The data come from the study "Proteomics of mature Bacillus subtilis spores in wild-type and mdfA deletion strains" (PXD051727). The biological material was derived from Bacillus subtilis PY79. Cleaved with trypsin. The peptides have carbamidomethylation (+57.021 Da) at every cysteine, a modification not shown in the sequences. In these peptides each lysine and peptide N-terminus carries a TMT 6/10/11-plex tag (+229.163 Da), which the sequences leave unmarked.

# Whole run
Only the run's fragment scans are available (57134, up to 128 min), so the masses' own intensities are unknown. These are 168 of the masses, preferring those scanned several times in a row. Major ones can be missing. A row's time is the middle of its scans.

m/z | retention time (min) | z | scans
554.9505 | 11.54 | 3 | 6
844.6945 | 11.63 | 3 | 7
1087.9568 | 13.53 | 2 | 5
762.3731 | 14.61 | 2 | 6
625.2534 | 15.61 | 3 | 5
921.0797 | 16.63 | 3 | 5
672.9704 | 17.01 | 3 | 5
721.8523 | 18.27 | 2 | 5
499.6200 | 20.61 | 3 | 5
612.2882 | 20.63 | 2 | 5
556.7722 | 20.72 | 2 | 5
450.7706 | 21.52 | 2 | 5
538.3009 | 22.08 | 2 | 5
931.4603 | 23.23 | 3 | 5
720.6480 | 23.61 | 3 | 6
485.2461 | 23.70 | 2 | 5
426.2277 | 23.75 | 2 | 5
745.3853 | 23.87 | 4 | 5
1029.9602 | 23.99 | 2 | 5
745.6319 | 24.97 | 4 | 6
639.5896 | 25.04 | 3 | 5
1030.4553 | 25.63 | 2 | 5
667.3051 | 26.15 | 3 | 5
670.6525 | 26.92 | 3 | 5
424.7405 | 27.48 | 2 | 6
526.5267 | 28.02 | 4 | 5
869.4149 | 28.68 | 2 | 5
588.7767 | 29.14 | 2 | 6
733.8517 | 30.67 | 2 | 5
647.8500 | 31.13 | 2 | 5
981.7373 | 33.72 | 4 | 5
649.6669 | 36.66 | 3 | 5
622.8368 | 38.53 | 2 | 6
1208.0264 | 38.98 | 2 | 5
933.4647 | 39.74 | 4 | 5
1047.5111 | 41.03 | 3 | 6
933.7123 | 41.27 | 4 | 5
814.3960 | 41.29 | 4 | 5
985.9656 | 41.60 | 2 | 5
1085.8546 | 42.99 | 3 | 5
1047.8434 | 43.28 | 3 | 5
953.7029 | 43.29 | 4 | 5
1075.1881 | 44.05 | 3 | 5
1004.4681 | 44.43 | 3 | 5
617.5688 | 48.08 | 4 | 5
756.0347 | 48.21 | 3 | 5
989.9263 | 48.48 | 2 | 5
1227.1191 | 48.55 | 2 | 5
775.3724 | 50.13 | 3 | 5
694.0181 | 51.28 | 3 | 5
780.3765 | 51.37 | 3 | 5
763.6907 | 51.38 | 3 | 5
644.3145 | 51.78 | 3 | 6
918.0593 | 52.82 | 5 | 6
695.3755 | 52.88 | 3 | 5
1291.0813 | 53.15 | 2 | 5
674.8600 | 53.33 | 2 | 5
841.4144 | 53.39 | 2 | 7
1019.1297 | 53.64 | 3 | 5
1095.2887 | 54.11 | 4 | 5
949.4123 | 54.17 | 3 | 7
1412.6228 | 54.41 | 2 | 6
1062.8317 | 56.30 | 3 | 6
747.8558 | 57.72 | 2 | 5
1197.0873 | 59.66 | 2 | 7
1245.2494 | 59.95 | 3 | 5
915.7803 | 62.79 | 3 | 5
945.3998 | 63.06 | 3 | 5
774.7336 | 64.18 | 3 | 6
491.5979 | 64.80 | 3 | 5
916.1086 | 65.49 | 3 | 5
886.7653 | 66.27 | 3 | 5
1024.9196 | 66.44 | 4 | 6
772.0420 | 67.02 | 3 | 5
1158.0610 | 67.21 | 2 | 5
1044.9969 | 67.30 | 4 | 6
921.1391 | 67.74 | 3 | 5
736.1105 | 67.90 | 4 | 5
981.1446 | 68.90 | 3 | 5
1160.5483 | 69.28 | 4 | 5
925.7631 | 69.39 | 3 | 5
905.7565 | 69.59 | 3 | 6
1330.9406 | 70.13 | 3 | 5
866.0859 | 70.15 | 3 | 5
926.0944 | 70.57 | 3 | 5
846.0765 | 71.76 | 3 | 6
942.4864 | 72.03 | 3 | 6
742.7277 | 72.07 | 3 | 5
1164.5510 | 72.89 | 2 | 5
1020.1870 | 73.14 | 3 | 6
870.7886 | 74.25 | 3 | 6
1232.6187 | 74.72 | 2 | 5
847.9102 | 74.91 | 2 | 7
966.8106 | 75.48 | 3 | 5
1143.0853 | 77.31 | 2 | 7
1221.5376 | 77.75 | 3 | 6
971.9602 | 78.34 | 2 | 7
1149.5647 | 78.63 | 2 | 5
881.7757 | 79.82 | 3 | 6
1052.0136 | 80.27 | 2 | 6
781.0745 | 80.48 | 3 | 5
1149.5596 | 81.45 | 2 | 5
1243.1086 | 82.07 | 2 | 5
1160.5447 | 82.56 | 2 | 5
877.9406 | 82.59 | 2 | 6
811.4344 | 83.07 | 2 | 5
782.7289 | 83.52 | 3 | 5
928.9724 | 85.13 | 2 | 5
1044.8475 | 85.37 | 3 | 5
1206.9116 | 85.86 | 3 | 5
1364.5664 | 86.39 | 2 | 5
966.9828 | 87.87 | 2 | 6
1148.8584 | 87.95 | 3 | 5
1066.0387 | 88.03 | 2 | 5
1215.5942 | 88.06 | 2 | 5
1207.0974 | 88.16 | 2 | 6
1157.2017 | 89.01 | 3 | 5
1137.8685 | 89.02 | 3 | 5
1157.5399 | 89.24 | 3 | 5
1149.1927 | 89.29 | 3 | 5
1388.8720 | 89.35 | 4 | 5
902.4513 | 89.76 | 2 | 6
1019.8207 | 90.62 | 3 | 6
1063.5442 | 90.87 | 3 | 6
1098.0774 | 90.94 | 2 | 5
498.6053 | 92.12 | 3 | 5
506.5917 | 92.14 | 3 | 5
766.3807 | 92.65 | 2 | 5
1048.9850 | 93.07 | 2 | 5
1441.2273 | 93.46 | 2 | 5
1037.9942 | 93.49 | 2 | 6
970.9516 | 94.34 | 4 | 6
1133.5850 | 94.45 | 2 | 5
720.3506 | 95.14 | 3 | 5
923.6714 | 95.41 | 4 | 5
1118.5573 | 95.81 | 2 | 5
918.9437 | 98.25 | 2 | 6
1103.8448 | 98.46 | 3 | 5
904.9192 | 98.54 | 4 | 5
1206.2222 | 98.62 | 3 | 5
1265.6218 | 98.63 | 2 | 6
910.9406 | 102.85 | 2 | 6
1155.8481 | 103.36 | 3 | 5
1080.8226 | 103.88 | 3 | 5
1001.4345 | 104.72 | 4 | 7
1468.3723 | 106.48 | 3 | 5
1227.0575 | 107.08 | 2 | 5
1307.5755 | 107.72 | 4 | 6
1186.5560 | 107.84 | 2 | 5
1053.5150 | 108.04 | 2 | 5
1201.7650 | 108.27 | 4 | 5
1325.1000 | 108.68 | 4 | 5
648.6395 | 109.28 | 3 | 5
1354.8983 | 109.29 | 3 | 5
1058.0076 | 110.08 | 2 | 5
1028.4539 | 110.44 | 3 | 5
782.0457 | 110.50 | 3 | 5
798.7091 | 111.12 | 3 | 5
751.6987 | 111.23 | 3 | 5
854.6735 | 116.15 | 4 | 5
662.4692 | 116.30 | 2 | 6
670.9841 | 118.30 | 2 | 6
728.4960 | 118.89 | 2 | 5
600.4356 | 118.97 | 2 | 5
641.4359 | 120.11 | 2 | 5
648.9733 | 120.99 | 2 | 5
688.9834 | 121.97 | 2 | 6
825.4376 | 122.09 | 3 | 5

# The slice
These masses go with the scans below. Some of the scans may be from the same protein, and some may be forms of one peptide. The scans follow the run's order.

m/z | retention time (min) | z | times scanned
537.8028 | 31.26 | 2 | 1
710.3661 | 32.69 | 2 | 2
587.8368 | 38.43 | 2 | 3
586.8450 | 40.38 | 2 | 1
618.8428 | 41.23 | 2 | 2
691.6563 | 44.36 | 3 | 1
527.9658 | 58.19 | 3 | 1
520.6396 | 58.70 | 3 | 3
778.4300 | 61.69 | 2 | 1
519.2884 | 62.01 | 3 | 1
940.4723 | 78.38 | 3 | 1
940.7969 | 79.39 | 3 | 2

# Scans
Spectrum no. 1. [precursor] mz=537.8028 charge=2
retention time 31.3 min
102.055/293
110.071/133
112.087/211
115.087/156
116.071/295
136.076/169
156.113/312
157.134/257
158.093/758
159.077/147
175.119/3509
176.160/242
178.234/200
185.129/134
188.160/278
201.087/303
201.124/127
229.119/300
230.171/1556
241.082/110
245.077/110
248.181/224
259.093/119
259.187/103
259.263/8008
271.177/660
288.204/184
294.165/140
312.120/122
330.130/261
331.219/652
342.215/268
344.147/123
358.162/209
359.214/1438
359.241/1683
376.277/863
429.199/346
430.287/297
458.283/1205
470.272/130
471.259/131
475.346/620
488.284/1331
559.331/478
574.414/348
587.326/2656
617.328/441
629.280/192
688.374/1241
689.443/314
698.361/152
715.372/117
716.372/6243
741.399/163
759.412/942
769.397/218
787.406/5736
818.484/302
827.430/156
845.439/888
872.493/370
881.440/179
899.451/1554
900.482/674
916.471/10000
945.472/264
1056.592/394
Assignment: EVEEALR
Probability correct: 0.99
Source protein: Cell shape-determining protein Mbl (mbl, P39751)
Peaks accounted for: 102.055 is imm. E, 112.087 is imm. R-17, 157.134 is internal AL-28, 158.093 is y1-17, 175.119 is y1, 185.129 is internal AL, 201.087 is internal EA, 201.124 is internal VE-28, 229.119 is internal VE, 230.171 is tag ion, 241.082 is internal EE-18, 259.093 is internal EE, 271.177 is y2-17, 288.204 is y2, 312.120 is internal EEA-18, 330.130 is internal EEA, 331.219 is a1, 342.215 is y3-17, 358.162 is internal VEE, 359.214 is b1, 359.241 is y3, 429.199 is internal VEEA, 430.287 is a2, 458.283 is b2, 470.272 is y4-18, 471.259 is y4-17, 488.284 is y4, 559.331 is a3, 587.326 is b3, 617.328 is y5, 688.374 is a4, 698.361 is b4-18, 716.372 is b4, 759.412 is a5, 769.397 is b5-18, 787.406 is b5, 872.493 is a6, 900.482 is b6

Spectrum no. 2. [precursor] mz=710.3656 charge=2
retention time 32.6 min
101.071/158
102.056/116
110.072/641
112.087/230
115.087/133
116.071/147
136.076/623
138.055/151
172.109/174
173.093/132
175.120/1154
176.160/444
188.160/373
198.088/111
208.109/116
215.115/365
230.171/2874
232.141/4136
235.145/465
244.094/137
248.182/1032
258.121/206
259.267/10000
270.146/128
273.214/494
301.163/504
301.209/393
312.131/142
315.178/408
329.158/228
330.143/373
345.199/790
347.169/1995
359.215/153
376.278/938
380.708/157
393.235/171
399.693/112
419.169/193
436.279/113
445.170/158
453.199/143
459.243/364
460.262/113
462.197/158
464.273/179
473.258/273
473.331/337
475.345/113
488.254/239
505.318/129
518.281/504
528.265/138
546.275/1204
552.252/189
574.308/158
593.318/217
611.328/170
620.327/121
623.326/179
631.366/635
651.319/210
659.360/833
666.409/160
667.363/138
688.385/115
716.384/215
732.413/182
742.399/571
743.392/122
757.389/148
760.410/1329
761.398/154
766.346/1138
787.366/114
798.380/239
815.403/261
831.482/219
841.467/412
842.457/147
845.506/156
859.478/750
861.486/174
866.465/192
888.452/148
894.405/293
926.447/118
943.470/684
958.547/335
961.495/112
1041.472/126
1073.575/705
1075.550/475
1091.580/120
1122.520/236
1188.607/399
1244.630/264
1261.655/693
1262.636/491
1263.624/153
Assignment: DNSITVVDN[Deamidated]GR
Probability correct: 0.99
Source protein: DNA gyrase subunit B (gyrB, P05652)
Peaks accounted for: 112.087 is imm. R-17, 175.120 is y1, 215.115 is y2-17, 230.171 is tag ion, 232.141 is y2, 329.158 is y3-18, 330.143 is y3-17, 345.199 is b1, 347.169 is y3, 445.170 is y4-17, 459.243 is b2, 462.197 is y4, 518.281 is a3, 528.265 is b3-18, 546.275 is b3, 631.366 is a4, 659.360 is b4, 732.413 is a5, 742.399 is b5-18, 760.410 is b5, 831.482 is a6, 841.467 is b6-18, 842.457 is b6-17, 859.478 is b6, 958.547 is b7, 961.495 is y9, 1073.575 is b8, 1075.550 is y10, 1188.607 is b9

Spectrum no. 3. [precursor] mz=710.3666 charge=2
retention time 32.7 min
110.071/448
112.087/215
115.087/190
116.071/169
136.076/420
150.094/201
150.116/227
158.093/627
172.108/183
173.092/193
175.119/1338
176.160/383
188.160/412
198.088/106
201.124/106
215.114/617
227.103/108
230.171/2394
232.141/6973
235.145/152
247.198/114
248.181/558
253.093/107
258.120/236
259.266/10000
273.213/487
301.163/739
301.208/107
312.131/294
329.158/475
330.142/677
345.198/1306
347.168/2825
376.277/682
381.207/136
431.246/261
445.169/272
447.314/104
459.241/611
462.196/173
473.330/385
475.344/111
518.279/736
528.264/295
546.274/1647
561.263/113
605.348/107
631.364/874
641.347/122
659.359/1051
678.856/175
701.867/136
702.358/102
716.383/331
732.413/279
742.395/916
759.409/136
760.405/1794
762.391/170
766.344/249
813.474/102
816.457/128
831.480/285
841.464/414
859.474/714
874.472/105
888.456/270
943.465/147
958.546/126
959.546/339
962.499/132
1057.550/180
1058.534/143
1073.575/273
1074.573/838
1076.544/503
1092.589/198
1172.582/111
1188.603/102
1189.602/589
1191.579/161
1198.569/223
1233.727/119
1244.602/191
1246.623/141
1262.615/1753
Same precursor as scan 2 and at about the same time. Recurring here: scan 2's b6, b7, b8, b9, y1, y2, y3 and y4.
Assignment: DNSITVVDN[Deamidated]GR
Probability correct: 0.99
Source protein: DNA gyrase subunit B (gyrB, P05652)
Peaks accounted for: 112.087 is imm. R-17, 158.093 is y1-17, 175.119 is y1, 201.124 is internal SI, 215.114 is y2-17, 230.171 is tag ion, 232.141 is y2, 329.158 is y3-18, 330.142 is y3-17, 345.198 is b1, 347.168 is y3, 431.246 is a2, 445.169 is y4-17, 459.241 is b2, 462.196 is y4, 518.279 is a3, 528.264 is b3-18, 546.274 is b3, 561.263 is y5, 631.364 is a4, 641.347 is b4-18, 659.359 is b4, 732.413 is a5, 742.395 is b5-18, 760.405 is b5, 831.480 is a6, 841.464 is b6-18, 859.474 is b6, 874.472 is y8, 958.546 is b7, 1073.575 is b8, 1188.603 is b9

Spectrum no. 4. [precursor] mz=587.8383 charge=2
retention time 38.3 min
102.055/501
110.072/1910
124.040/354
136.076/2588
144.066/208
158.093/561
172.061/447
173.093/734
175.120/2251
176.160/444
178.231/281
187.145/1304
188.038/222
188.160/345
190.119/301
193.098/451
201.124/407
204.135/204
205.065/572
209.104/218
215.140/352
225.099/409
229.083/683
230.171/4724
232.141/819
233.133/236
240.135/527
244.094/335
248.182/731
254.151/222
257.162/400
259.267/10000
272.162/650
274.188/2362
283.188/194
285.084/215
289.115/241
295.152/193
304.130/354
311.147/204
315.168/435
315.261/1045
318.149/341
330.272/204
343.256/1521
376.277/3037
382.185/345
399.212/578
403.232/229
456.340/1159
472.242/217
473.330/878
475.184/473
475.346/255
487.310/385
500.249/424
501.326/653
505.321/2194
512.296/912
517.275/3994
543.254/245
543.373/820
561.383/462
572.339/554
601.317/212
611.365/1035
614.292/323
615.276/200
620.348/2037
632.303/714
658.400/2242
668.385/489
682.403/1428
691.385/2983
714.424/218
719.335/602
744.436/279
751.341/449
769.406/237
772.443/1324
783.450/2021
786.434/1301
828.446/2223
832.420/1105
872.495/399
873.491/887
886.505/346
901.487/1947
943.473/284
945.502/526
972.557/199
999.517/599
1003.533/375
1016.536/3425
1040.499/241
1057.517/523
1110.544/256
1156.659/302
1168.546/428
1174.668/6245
Assignment: ILSN[Deamidated]NEVR
Probability correct: 0.99
Source protein: DNA gyrase subunit B (gyrB, P05652)
Peaks accounted for: 102.055 is imm. E, 158.093 is y1-17, 175.120 is y1, 230.171 is tag ion, 257.162 is y2-17, 274.188 is y2, 315.261 is a1, 343.256 is b1, 403.232 is y3, 456.340 is b2, 500.249 is y4-17, 517.275 is y4, 543.373 is b3, 614.292 is y5-18, 615.276 is y5-17, 632.303 is y5, 658.400 is b4, 719.335 is y6, 772.443 is b5, 832.420 is y7, 873.491 is a6, 901.487 is b6, 1174.668 is precursor

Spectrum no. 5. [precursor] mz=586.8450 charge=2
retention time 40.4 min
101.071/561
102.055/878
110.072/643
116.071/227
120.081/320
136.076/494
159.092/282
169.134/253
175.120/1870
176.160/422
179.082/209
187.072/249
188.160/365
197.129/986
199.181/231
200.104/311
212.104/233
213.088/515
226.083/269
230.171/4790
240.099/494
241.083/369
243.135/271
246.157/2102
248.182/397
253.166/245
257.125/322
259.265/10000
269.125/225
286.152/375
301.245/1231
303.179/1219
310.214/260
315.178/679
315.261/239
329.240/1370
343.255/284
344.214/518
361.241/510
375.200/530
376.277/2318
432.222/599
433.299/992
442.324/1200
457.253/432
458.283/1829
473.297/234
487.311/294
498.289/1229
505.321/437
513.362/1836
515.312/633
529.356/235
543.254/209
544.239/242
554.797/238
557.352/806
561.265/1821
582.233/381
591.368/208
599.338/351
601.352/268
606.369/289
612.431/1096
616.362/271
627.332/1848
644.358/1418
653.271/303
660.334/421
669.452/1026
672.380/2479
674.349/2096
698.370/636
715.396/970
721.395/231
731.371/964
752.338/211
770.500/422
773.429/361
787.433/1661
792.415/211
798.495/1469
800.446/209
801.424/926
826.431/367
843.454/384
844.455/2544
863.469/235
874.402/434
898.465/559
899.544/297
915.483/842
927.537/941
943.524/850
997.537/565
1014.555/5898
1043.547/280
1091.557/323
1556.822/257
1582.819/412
Assignment: VLAVGEEAR
Probability correct: 0.99
Source protein: Cell shape-determining protein Mbl (mbl, P39751)
Peaks accounted for: 102.055 is imm. E, 175.120 is y1, 230.171 is tag ion, 246.157 is y2, 301.245 is a1, 329.240 is b1, 375.200 is y3, 442.324 is b2, 513.362 is b3, 543.254 is y5-18, 544.239 is y5-17, 561.265 is y5, 612.431 is b4, 660.334 is y6, 669.452 is b5, 731.371 is y7, 770.500 is a6, 798.495 is b6, 844.455 is y8, 899.544 is a7, 927.537 is b7

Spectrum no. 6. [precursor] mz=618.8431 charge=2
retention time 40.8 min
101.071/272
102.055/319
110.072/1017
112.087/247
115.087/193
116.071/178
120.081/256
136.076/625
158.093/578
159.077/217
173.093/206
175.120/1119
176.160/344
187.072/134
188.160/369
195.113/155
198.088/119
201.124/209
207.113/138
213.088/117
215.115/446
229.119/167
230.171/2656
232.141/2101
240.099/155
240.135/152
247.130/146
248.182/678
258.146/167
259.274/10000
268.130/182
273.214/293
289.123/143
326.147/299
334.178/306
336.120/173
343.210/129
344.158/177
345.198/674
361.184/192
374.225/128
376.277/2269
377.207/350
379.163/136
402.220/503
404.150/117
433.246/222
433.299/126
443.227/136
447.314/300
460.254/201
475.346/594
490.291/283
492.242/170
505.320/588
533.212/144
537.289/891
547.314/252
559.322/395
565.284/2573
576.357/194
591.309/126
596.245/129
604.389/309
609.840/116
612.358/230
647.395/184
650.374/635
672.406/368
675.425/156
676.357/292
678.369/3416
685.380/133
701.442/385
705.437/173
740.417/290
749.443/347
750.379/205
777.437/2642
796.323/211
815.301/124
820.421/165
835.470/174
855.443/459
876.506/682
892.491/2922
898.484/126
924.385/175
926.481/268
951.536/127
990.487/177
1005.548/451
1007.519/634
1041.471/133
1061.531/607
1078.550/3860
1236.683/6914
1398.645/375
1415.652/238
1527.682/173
Assignment: DGYIVVEGR
Probability correct: 0.99
Source protein: 2,3-dihydroxybenzoate-AMP ligase (dhbE, P40871)
Peaks accounted for: 102.055 is imm. E, 112.087 is imm. R-17, 136.076 is imm. Y, 158.093 is y1-17, 175.120 is y1, 215.115 is y2-17, 230.171 is tag ion, 232.141 is y2, 334.178 is internal GYI, 344.158 is y3-17, 345.198 is b1, 361.184 is y3, 374.225 is a2, 402.220 is b2, 433.246 is internal GYIV, 443.227 is y4-17, 460.254 is y4, 537.289 is a3, 559.322 is y5, 565.284 is b3, 609.840 is precursor-18^2, 650.374 is a4, 672.406 is y6, 678.369 is b4, 749.443 is a5, 777.437 is b5, 835.470 is y7, 876.506 is b6, 892.491 is y8, 1005.548 is b7, 1236.683 is precursor

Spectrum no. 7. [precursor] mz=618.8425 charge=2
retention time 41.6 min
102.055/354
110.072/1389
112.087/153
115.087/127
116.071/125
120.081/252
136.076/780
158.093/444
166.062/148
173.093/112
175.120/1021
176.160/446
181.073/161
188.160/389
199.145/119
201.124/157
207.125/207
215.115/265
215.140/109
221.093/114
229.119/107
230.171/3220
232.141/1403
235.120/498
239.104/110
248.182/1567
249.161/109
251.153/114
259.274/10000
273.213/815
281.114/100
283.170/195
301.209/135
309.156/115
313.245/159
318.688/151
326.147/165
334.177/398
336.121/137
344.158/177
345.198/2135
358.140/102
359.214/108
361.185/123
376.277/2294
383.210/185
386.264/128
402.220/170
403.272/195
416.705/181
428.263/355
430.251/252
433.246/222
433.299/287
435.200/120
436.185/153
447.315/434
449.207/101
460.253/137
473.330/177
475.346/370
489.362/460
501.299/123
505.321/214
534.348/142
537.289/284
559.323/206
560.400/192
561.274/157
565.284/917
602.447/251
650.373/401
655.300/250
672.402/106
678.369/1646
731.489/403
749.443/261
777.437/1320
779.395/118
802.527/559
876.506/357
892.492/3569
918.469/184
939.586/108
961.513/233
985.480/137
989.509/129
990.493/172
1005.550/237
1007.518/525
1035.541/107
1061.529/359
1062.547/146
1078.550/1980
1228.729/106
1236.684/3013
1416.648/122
The same precursor as scan 6. Shared peaks include scan 6's b7, y1, y2, y3, y4, y5, y6 and y8.
Assignment: DGYIVVEGR
Probability correct: 0.99
Source protein: 2,3-dihydroxybenzoate-AMP ligase (dhbE, P40871)
Peaks accounted for: 102.055 is imm. E, 112.087 is imm. R-17, 136.076 is imm. Y, 158.093 is y1-17, 175.120 is y1, 215.115 is y2-17, 230.171 is tag ion, 232.141 is y2, 334.177 is internal GYI, 344.158 is y3-17, 345.198 is b1, 361.185 is y3, 402.220 is b2, 433.246 is internal GYIV, 460.253 is y4, 537.289 is a3, 559.323 is y5, 565.284 is b3, 650.373 is a4, 672.402 is y6, 678.369 is b4, 749.443 is a5, 777.437 is b5, 876.506 is b6, 892.492 is y8, 1005.550 is b7, 1236.684 is precursor

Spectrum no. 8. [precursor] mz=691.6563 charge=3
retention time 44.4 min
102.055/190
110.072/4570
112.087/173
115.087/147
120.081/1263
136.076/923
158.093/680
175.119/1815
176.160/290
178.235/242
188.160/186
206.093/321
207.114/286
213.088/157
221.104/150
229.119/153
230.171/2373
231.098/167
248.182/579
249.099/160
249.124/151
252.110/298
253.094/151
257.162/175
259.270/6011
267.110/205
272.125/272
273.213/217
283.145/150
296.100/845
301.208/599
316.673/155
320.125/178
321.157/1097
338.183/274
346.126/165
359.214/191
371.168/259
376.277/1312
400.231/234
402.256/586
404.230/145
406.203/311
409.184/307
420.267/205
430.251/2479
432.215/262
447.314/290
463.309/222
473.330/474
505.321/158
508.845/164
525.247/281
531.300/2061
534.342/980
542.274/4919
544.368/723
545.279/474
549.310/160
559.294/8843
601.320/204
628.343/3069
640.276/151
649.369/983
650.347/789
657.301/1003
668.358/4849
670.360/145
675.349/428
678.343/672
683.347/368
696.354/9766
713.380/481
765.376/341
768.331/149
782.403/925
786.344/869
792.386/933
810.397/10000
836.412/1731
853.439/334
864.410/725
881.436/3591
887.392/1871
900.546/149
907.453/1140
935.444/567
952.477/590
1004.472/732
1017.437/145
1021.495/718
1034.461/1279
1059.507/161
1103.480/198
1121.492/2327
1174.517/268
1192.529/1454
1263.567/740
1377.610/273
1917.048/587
Assignment: AEEHNAASFTEDGFYR
Probability correct: 0.99
Source protein: 2,3-dihydroxybenzoate-AMP ligase (dhbE, P40871)
Peaks accounted for: 102.055 is imm. E, 110.072 is imm. H, 112.087 is imm. R-17, 120.081 is imm. F, 136.076 is imm. Y, 158.093 is y1-17, 175.119 is y1, 213.088 is internal TE-18, 230.171 is tag ion, 231.098 is internal TE, 249.099 is internal EH-18, 249.124 is internal FT, 252.110 is internal HN, 267.110 is internal EH, 273.213 is a1, 301.208 is b1, 320.125 is internal DGF, 321.157 is y2-17, 338.183 is y2, 346.126 is internal TED, 402.256 is a2, 430.251 is b2, 432.215 is b6-18^2, 525.247 is y4-17, 531.300 is a3, 542.274 is y4, 559.294 is b3, 640.276 is y5-17, 657.301 is y5, 668.358 is a4, 678.343 is b4-18, 696.354 is b4, 768.331 is y6-18, 782.403 is a5, 786.344 is y6, 792.386 is b5-18, 810.397 is b5, 853.439 is a6, 864.410 is b6-17, 881.436 is b6, 887.392 is y7, 935.444 is b7-17, 952.477 is b7, 1017.437 is y8-17, 1021.495 is b8-18, 1034.461 is y8, 1103.480 is y9-18, 1121.492 is y9, 1174.517 is y10-18, 1192.529 is y10, 1263.567 is y11, 1377.610 is y12

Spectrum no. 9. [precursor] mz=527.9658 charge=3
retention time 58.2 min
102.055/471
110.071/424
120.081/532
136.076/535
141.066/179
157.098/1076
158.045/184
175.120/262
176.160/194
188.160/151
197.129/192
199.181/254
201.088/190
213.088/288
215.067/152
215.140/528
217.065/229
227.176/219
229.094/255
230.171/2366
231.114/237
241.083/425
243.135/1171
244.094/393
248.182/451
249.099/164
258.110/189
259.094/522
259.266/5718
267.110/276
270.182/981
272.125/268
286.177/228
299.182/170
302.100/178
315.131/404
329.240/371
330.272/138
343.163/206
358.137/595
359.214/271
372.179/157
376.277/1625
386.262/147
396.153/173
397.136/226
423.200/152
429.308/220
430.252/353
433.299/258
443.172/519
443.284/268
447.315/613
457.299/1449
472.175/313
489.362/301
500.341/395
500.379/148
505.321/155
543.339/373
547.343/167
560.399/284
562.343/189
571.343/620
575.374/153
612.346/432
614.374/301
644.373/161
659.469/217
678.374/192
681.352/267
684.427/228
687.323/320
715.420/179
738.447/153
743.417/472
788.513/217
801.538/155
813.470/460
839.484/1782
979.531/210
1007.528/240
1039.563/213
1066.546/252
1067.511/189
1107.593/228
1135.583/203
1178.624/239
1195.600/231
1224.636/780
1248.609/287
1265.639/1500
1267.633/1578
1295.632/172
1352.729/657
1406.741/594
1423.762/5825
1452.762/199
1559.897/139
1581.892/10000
Assignment: EAIAELEQAK + a sodium ion in place of a proton (+21.982 Da) (site open)
Probability correct: 0.40
Other candidates: something else (prob. 0.60)
Source protein: Large ribosomal subunit protein bL9 (rplI, P37437), if the peptide is right
Peaks accounted for: 102.055 is imm. E, 230.171 is tag ion, 359.214 is b1, 376.277 is y1, 430.252 is b2, 447.315 is y2, 543.339 is b3, 575.374 is y3, 612.346 is y9^2, 614.374 is b4, 715.420 is a5, 743.417 is b5, 839.484 is y5, 979.531 is a7, 1007.528 is b7, 1039.563 is y7, 1107.593 is a8, 1135.583 is b8, 1581.892 is precursor

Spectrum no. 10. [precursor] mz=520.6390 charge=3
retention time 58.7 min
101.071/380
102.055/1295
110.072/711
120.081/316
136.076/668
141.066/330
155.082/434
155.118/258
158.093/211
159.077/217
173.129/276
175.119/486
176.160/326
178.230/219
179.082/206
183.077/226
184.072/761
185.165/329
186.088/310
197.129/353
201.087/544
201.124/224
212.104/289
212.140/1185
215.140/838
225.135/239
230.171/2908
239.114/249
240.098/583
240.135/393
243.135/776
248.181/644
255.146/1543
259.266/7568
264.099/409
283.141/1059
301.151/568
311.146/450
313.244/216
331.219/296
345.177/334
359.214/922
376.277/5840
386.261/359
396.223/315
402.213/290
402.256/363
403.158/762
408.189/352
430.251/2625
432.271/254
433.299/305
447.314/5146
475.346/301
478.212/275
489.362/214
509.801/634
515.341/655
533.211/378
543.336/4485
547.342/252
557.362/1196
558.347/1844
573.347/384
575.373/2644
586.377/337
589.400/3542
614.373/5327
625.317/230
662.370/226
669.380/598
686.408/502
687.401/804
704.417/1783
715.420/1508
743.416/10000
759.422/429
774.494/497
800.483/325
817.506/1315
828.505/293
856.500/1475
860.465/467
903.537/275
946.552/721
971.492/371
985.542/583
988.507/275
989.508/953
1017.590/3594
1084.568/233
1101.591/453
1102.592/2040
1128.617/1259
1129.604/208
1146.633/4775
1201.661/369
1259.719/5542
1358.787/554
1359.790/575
Assignment: EAIAELEQAK
Probability correct: 0.99
Source protein: Large ribosomal subunit protein bL9 (rplI, P37437)
Peaks accounted for: 101.071 is imm. Q, 102.055 is imm. E, 183.077 is internal AE-18, 201.087 is internal AE, 215.140 is internal EL-28, 230.171 is tag ion, 243.135 is internal EL, 331.219 is a1, 359.214 is b1, 376.277 is y1, 402.256 is a2, 430.251 is b2, 447.314 is y2, 515.341 is a3, 543.336 is b3, 557.362 is y3-18, 558.347 is y3-17, 575.373 is y3, 586.377 is a4, 614.373 is b4, 686.408 is y4-18, 704.417 is y4, 715.420 is a5, 743.416 is b5, 817.506 is y5, 828.505 is a6, 856.500 is b6, 946.552 is y6, 985.542 is b7, 1017.590 is y7

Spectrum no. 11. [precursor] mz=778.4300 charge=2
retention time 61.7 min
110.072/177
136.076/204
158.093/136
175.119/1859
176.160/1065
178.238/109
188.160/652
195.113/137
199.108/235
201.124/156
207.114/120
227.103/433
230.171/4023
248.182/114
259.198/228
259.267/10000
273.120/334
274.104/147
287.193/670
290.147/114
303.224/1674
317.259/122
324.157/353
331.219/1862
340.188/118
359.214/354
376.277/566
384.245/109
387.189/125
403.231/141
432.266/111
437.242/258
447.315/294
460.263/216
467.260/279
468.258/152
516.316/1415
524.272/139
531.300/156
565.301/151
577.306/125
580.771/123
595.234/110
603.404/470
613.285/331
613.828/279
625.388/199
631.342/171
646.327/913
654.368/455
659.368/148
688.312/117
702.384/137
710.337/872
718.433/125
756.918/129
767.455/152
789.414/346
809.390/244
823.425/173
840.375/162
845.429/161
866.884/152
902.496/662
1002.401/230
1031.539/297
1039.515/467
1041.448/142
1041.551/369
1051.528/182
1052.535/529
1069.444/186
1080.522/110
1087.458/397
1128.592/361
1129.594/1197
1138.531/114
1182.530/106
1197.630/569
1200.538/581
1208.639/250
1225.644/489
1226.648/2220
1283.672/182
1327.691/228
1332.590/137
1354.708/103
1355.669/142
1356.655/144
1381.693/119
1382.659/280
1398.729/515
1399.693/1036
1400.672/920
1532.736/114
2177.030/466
Assignment: TPPELSADIIDR
Probability correct: 0.99
Source protein: Cell shape-determining protein Mbl (mbl, P39751)
Peaks accounted for: 158.093 is y1-17, 175.119 is y1, 230.171 is tag ion, 273.120 is y2-17, 274.104 is internal SAD, 290.147 is y2, 303.224 is a1, 324.157 is internal PPE, 331.219 is b1, 340.188 is internal PEL, 387.189 is internal LSAD, 403.231 is y3, 437.242 is internal PPEL, 516.316 is y4, 524.272 is internal PPELS, 613.285 is internal PELSAD, 631.342 is y5, 654.368 is b4, 702.384 is y6, 767.455 is b5, 789.414 is y7, 902.496 is y8, 1031.539 is y9, 1128.592 is y10, 1225.644 is y11

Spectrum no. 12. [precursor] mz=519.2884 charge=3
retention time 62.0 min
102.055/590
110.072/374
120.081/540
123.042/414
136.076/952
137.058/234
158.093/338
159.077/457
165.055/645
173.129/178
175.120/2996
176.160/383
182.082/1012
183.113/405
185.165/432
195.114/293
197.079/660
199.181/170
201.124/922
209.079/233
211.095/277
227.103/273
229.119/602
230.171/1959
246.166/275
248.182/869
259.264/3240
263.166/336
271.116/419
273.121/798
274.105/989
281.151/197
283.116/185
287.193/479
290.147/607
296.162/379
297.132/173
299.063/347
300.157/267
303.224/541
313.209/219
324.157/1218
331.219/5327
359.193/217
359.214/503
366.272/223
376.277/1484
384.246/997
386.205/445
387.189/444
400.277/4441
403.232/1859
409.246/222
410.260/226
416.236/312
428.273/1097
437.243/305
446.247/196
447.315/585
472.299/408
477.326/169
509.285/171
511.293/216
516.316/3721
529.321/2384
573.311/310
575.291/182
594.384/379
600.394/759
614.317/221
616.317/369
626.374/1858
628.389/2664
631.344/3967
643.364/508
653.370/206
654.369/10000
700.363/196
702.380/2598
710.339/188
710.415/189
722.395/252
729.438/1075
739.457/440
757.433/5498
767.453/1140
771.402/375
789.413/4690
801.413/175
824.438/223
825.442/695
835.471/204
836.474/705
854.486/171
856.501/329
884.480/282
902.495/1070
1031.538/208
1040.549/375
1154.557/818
Same neutral mass as scan 11, in a different charge state and at about the same time. Recurring here: scan 11's y2, y3, y4, y5, y6, y7, y8 and y9.
Assignment: TPPELSADIIDR
Probability correct: 0.99
Source protein: Cell shape-determining protein Mbl (mbl, P39751)
Peaks accounted for: 102.055 is imm. E, 158.093 is y1-17, 159.077 is internal SA, 173.129 is internal LS-28, 175.120 is y1, 183.113 is internal LS-18, 195.114 is internal PP, 201.124 is internal LS, 227.103 is internal PE, 229.119 is internal DI, 230.171 is tag ion, 273.121 is y2-17, 274.105 is internal SAD, 290.147 is y2, 300.157 is internal ADI, 303.224 is a1, 324.157 is internal PPE, 331.219 is b1, 386.205 is y3-17, 387.189 is internal LSAD, 400.277 is a2, 403.232 is y3, 410.260 is b2-18, 428.273 is b2, 437.243 is internal PPEL, 516.316 is y4, 614.317 is y5-17, 626.374 is a4, 631.344 is y5, 654.369 is b4, 702.380 is y6, 739.457 is a5, 767.453 is b5, 771.402 is y7-18, 789.413 is y7, 836.474 is b6-18, 854.486 is b6, 884.480 is y8-18, 902.495 is y8, 1031.538 is y9, 1040.549 is b8

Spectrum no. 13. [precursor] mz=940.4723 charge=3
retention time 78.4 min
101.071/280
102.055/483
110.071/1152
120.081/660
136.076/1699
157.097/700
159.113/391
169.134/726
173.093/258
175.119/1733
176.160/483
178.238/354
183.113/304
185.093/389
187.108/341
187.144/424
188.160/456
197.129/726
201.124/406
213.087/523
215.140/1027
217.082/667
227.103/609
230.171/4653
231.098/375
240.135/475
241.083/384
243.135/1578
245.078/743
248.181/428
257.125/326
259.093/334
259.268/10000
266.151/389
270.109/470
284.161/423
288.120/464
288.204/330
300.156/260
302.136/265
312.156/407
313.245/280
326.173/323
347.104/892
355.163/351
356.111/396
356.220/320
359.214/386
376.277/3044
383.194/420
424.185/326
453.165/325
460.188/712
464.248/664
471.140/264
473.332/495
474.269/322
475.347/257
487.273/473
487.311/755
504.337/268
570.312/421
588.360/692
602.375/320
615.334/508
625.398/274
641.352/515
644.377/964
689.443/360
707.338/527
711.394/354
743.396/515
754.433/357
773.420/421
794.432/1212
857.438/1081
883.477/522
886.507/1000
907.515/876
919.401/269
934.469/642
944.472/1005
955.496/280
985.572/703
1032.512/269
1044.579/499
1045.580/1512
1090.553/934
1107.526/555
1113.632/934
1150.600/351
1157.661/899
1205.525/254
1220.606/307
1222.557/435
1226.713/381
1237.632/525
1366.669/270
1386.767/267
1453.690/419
Assignment: EQQQNSYDENQIQVLEGLEAVR
Probability correct: 0.99
Source protein: DNA gyrase subunit B (gyrB, P05652)
Peaks accounted for: 101.071 is imm. Q, 102.055 is imm. E, 136.076 is imm. Y, 175.119 is y1, 230.171 is tag ion, 359.214 is b1, 474.269 is y4, 487.273 is b2, 615.334 is b3, 644.377 is y6, 743.396 is b4, 773.420 is y7, 857.438 is b5, 886.507 is y8, 934.469 is precursor-18^3, 944.472 is b6, 985.572 is y9, 1107.526 is b7, 1113.632 is y10, 1205.525 is b8-17, 1222.557 is b8, 1226.713 is y11

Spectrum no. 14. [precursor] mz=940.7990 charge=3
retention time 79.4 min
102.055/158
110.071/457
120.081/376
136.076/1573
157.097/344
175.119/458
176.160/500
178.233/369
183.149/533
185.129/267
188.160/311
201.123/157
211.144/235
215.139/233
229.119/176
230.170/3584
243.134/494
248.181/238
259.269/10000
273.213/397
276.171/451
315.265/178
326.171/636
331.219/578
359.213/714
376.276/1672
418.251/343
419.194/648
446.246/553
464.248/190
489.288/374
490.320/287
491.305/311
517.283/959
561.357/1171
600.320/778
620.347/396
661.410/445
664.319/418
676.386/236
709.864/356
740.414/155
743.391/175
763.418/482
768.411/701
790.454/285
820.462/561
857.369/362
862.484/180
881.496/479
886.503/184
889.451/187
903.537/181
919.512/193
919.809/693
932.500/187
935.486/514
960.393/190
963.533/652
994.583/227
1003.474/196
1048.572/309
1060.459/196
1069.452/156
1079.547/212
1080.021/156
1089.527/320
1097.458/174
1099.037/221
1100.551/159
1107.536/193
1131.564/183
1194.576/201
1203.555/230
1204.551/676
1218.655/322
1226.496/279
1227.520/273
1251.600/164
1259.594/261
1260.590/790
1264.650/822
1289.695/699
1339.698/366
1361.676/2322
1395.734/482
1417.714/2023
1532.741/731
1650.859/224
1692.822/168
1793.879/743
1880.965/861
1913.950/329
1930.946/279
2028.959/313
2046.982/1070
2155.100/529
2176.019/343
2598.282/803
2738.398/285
Assignment: EQQQNSYDEN[Deamidated]QIQVLEGLEAVR
Probability correct: 0.20
Other candidates: EQQQNSYDENQ[Deamidated]IQVLEGLEAVR (prob. 0.05); EQQQNSYDENQIQ[Deamidated]VLEGLEAVR (prob. 0.05); something else (prob. 0.70)
Source protein: DNA gyrase subunit B (gyrB, P05652), if the peptide is right
Peaks accounted for, taking the likeliest candidate: 102.055 is imm. E, 136.076 is imm. Y, 175.119 is y1, 230.170 is tag ion, 331.219 is a1, 359.213 is b1, 743.391 is b4, 886.503 is y8, 1089.527 is b7-18, 1107.536 is b7, 1204.551 is b8-18

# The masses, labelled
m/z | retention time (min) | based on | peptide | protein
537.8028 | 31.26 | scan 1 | EVEEALR | mbl
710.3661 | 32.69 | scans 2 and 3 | DNSITVVDN[Deamidated]GR | gyrB
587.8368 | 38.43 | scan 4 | ILSN[Deamidated]NEVR | gyrB
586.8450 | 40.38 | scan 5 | VLAVGEEAR | mbl
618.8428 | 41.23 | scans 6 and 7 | DGYIVVEGR | dhbE
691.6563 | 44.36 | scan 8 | AEEHNAASFTEDGFYR | dhbE
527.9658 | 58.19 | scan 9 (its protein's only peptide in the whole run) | EAIAELEQAK and a sodium ion in place of a proton (+21.982 Da), position not fixed by the fragments (only a guess) | rplI, if the peptide is right (rests on one peptide)
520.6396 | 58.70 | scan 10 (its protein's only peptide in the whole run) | EAIAELEQAK | rplI (rests on one peptide)
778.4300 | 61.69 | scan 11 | TPPELSADIIDR | mbl
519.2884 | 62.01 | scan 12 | TPPELSADIIDR | mbl
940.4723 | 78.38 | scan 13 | EQQQNSYDENQIQVLEGLEAVR | gyrB
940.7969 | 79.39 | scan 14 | EQQQNSYDEN[Deamidated]QIQVLEGLEAVR (only a guess) | gyrB, if the peptide is right

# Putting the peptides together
- Scans 1, 5, 11 and 12: 3 peptides of Cell shape-determining protein Mbl (mbl, P39751). These scans cover residues 41-49, 243-249 and 266-277 of its 333 residues.
- Scans 2, 3, 4 and 13: 3 peptides of DNA gyrase subunit B (gyrB, P05652). These scans cover residues 2-23, 68-78 and 465-472 of its 638 residues. Scan 14 may belong here too.
- Scans 6, 7 and 8: 2 peptides of 2,3-dihydroxybenzoate-AMP ligase (dhbE, P40871). These scans cover residues 395-410 and 420-428 of its 539 residues.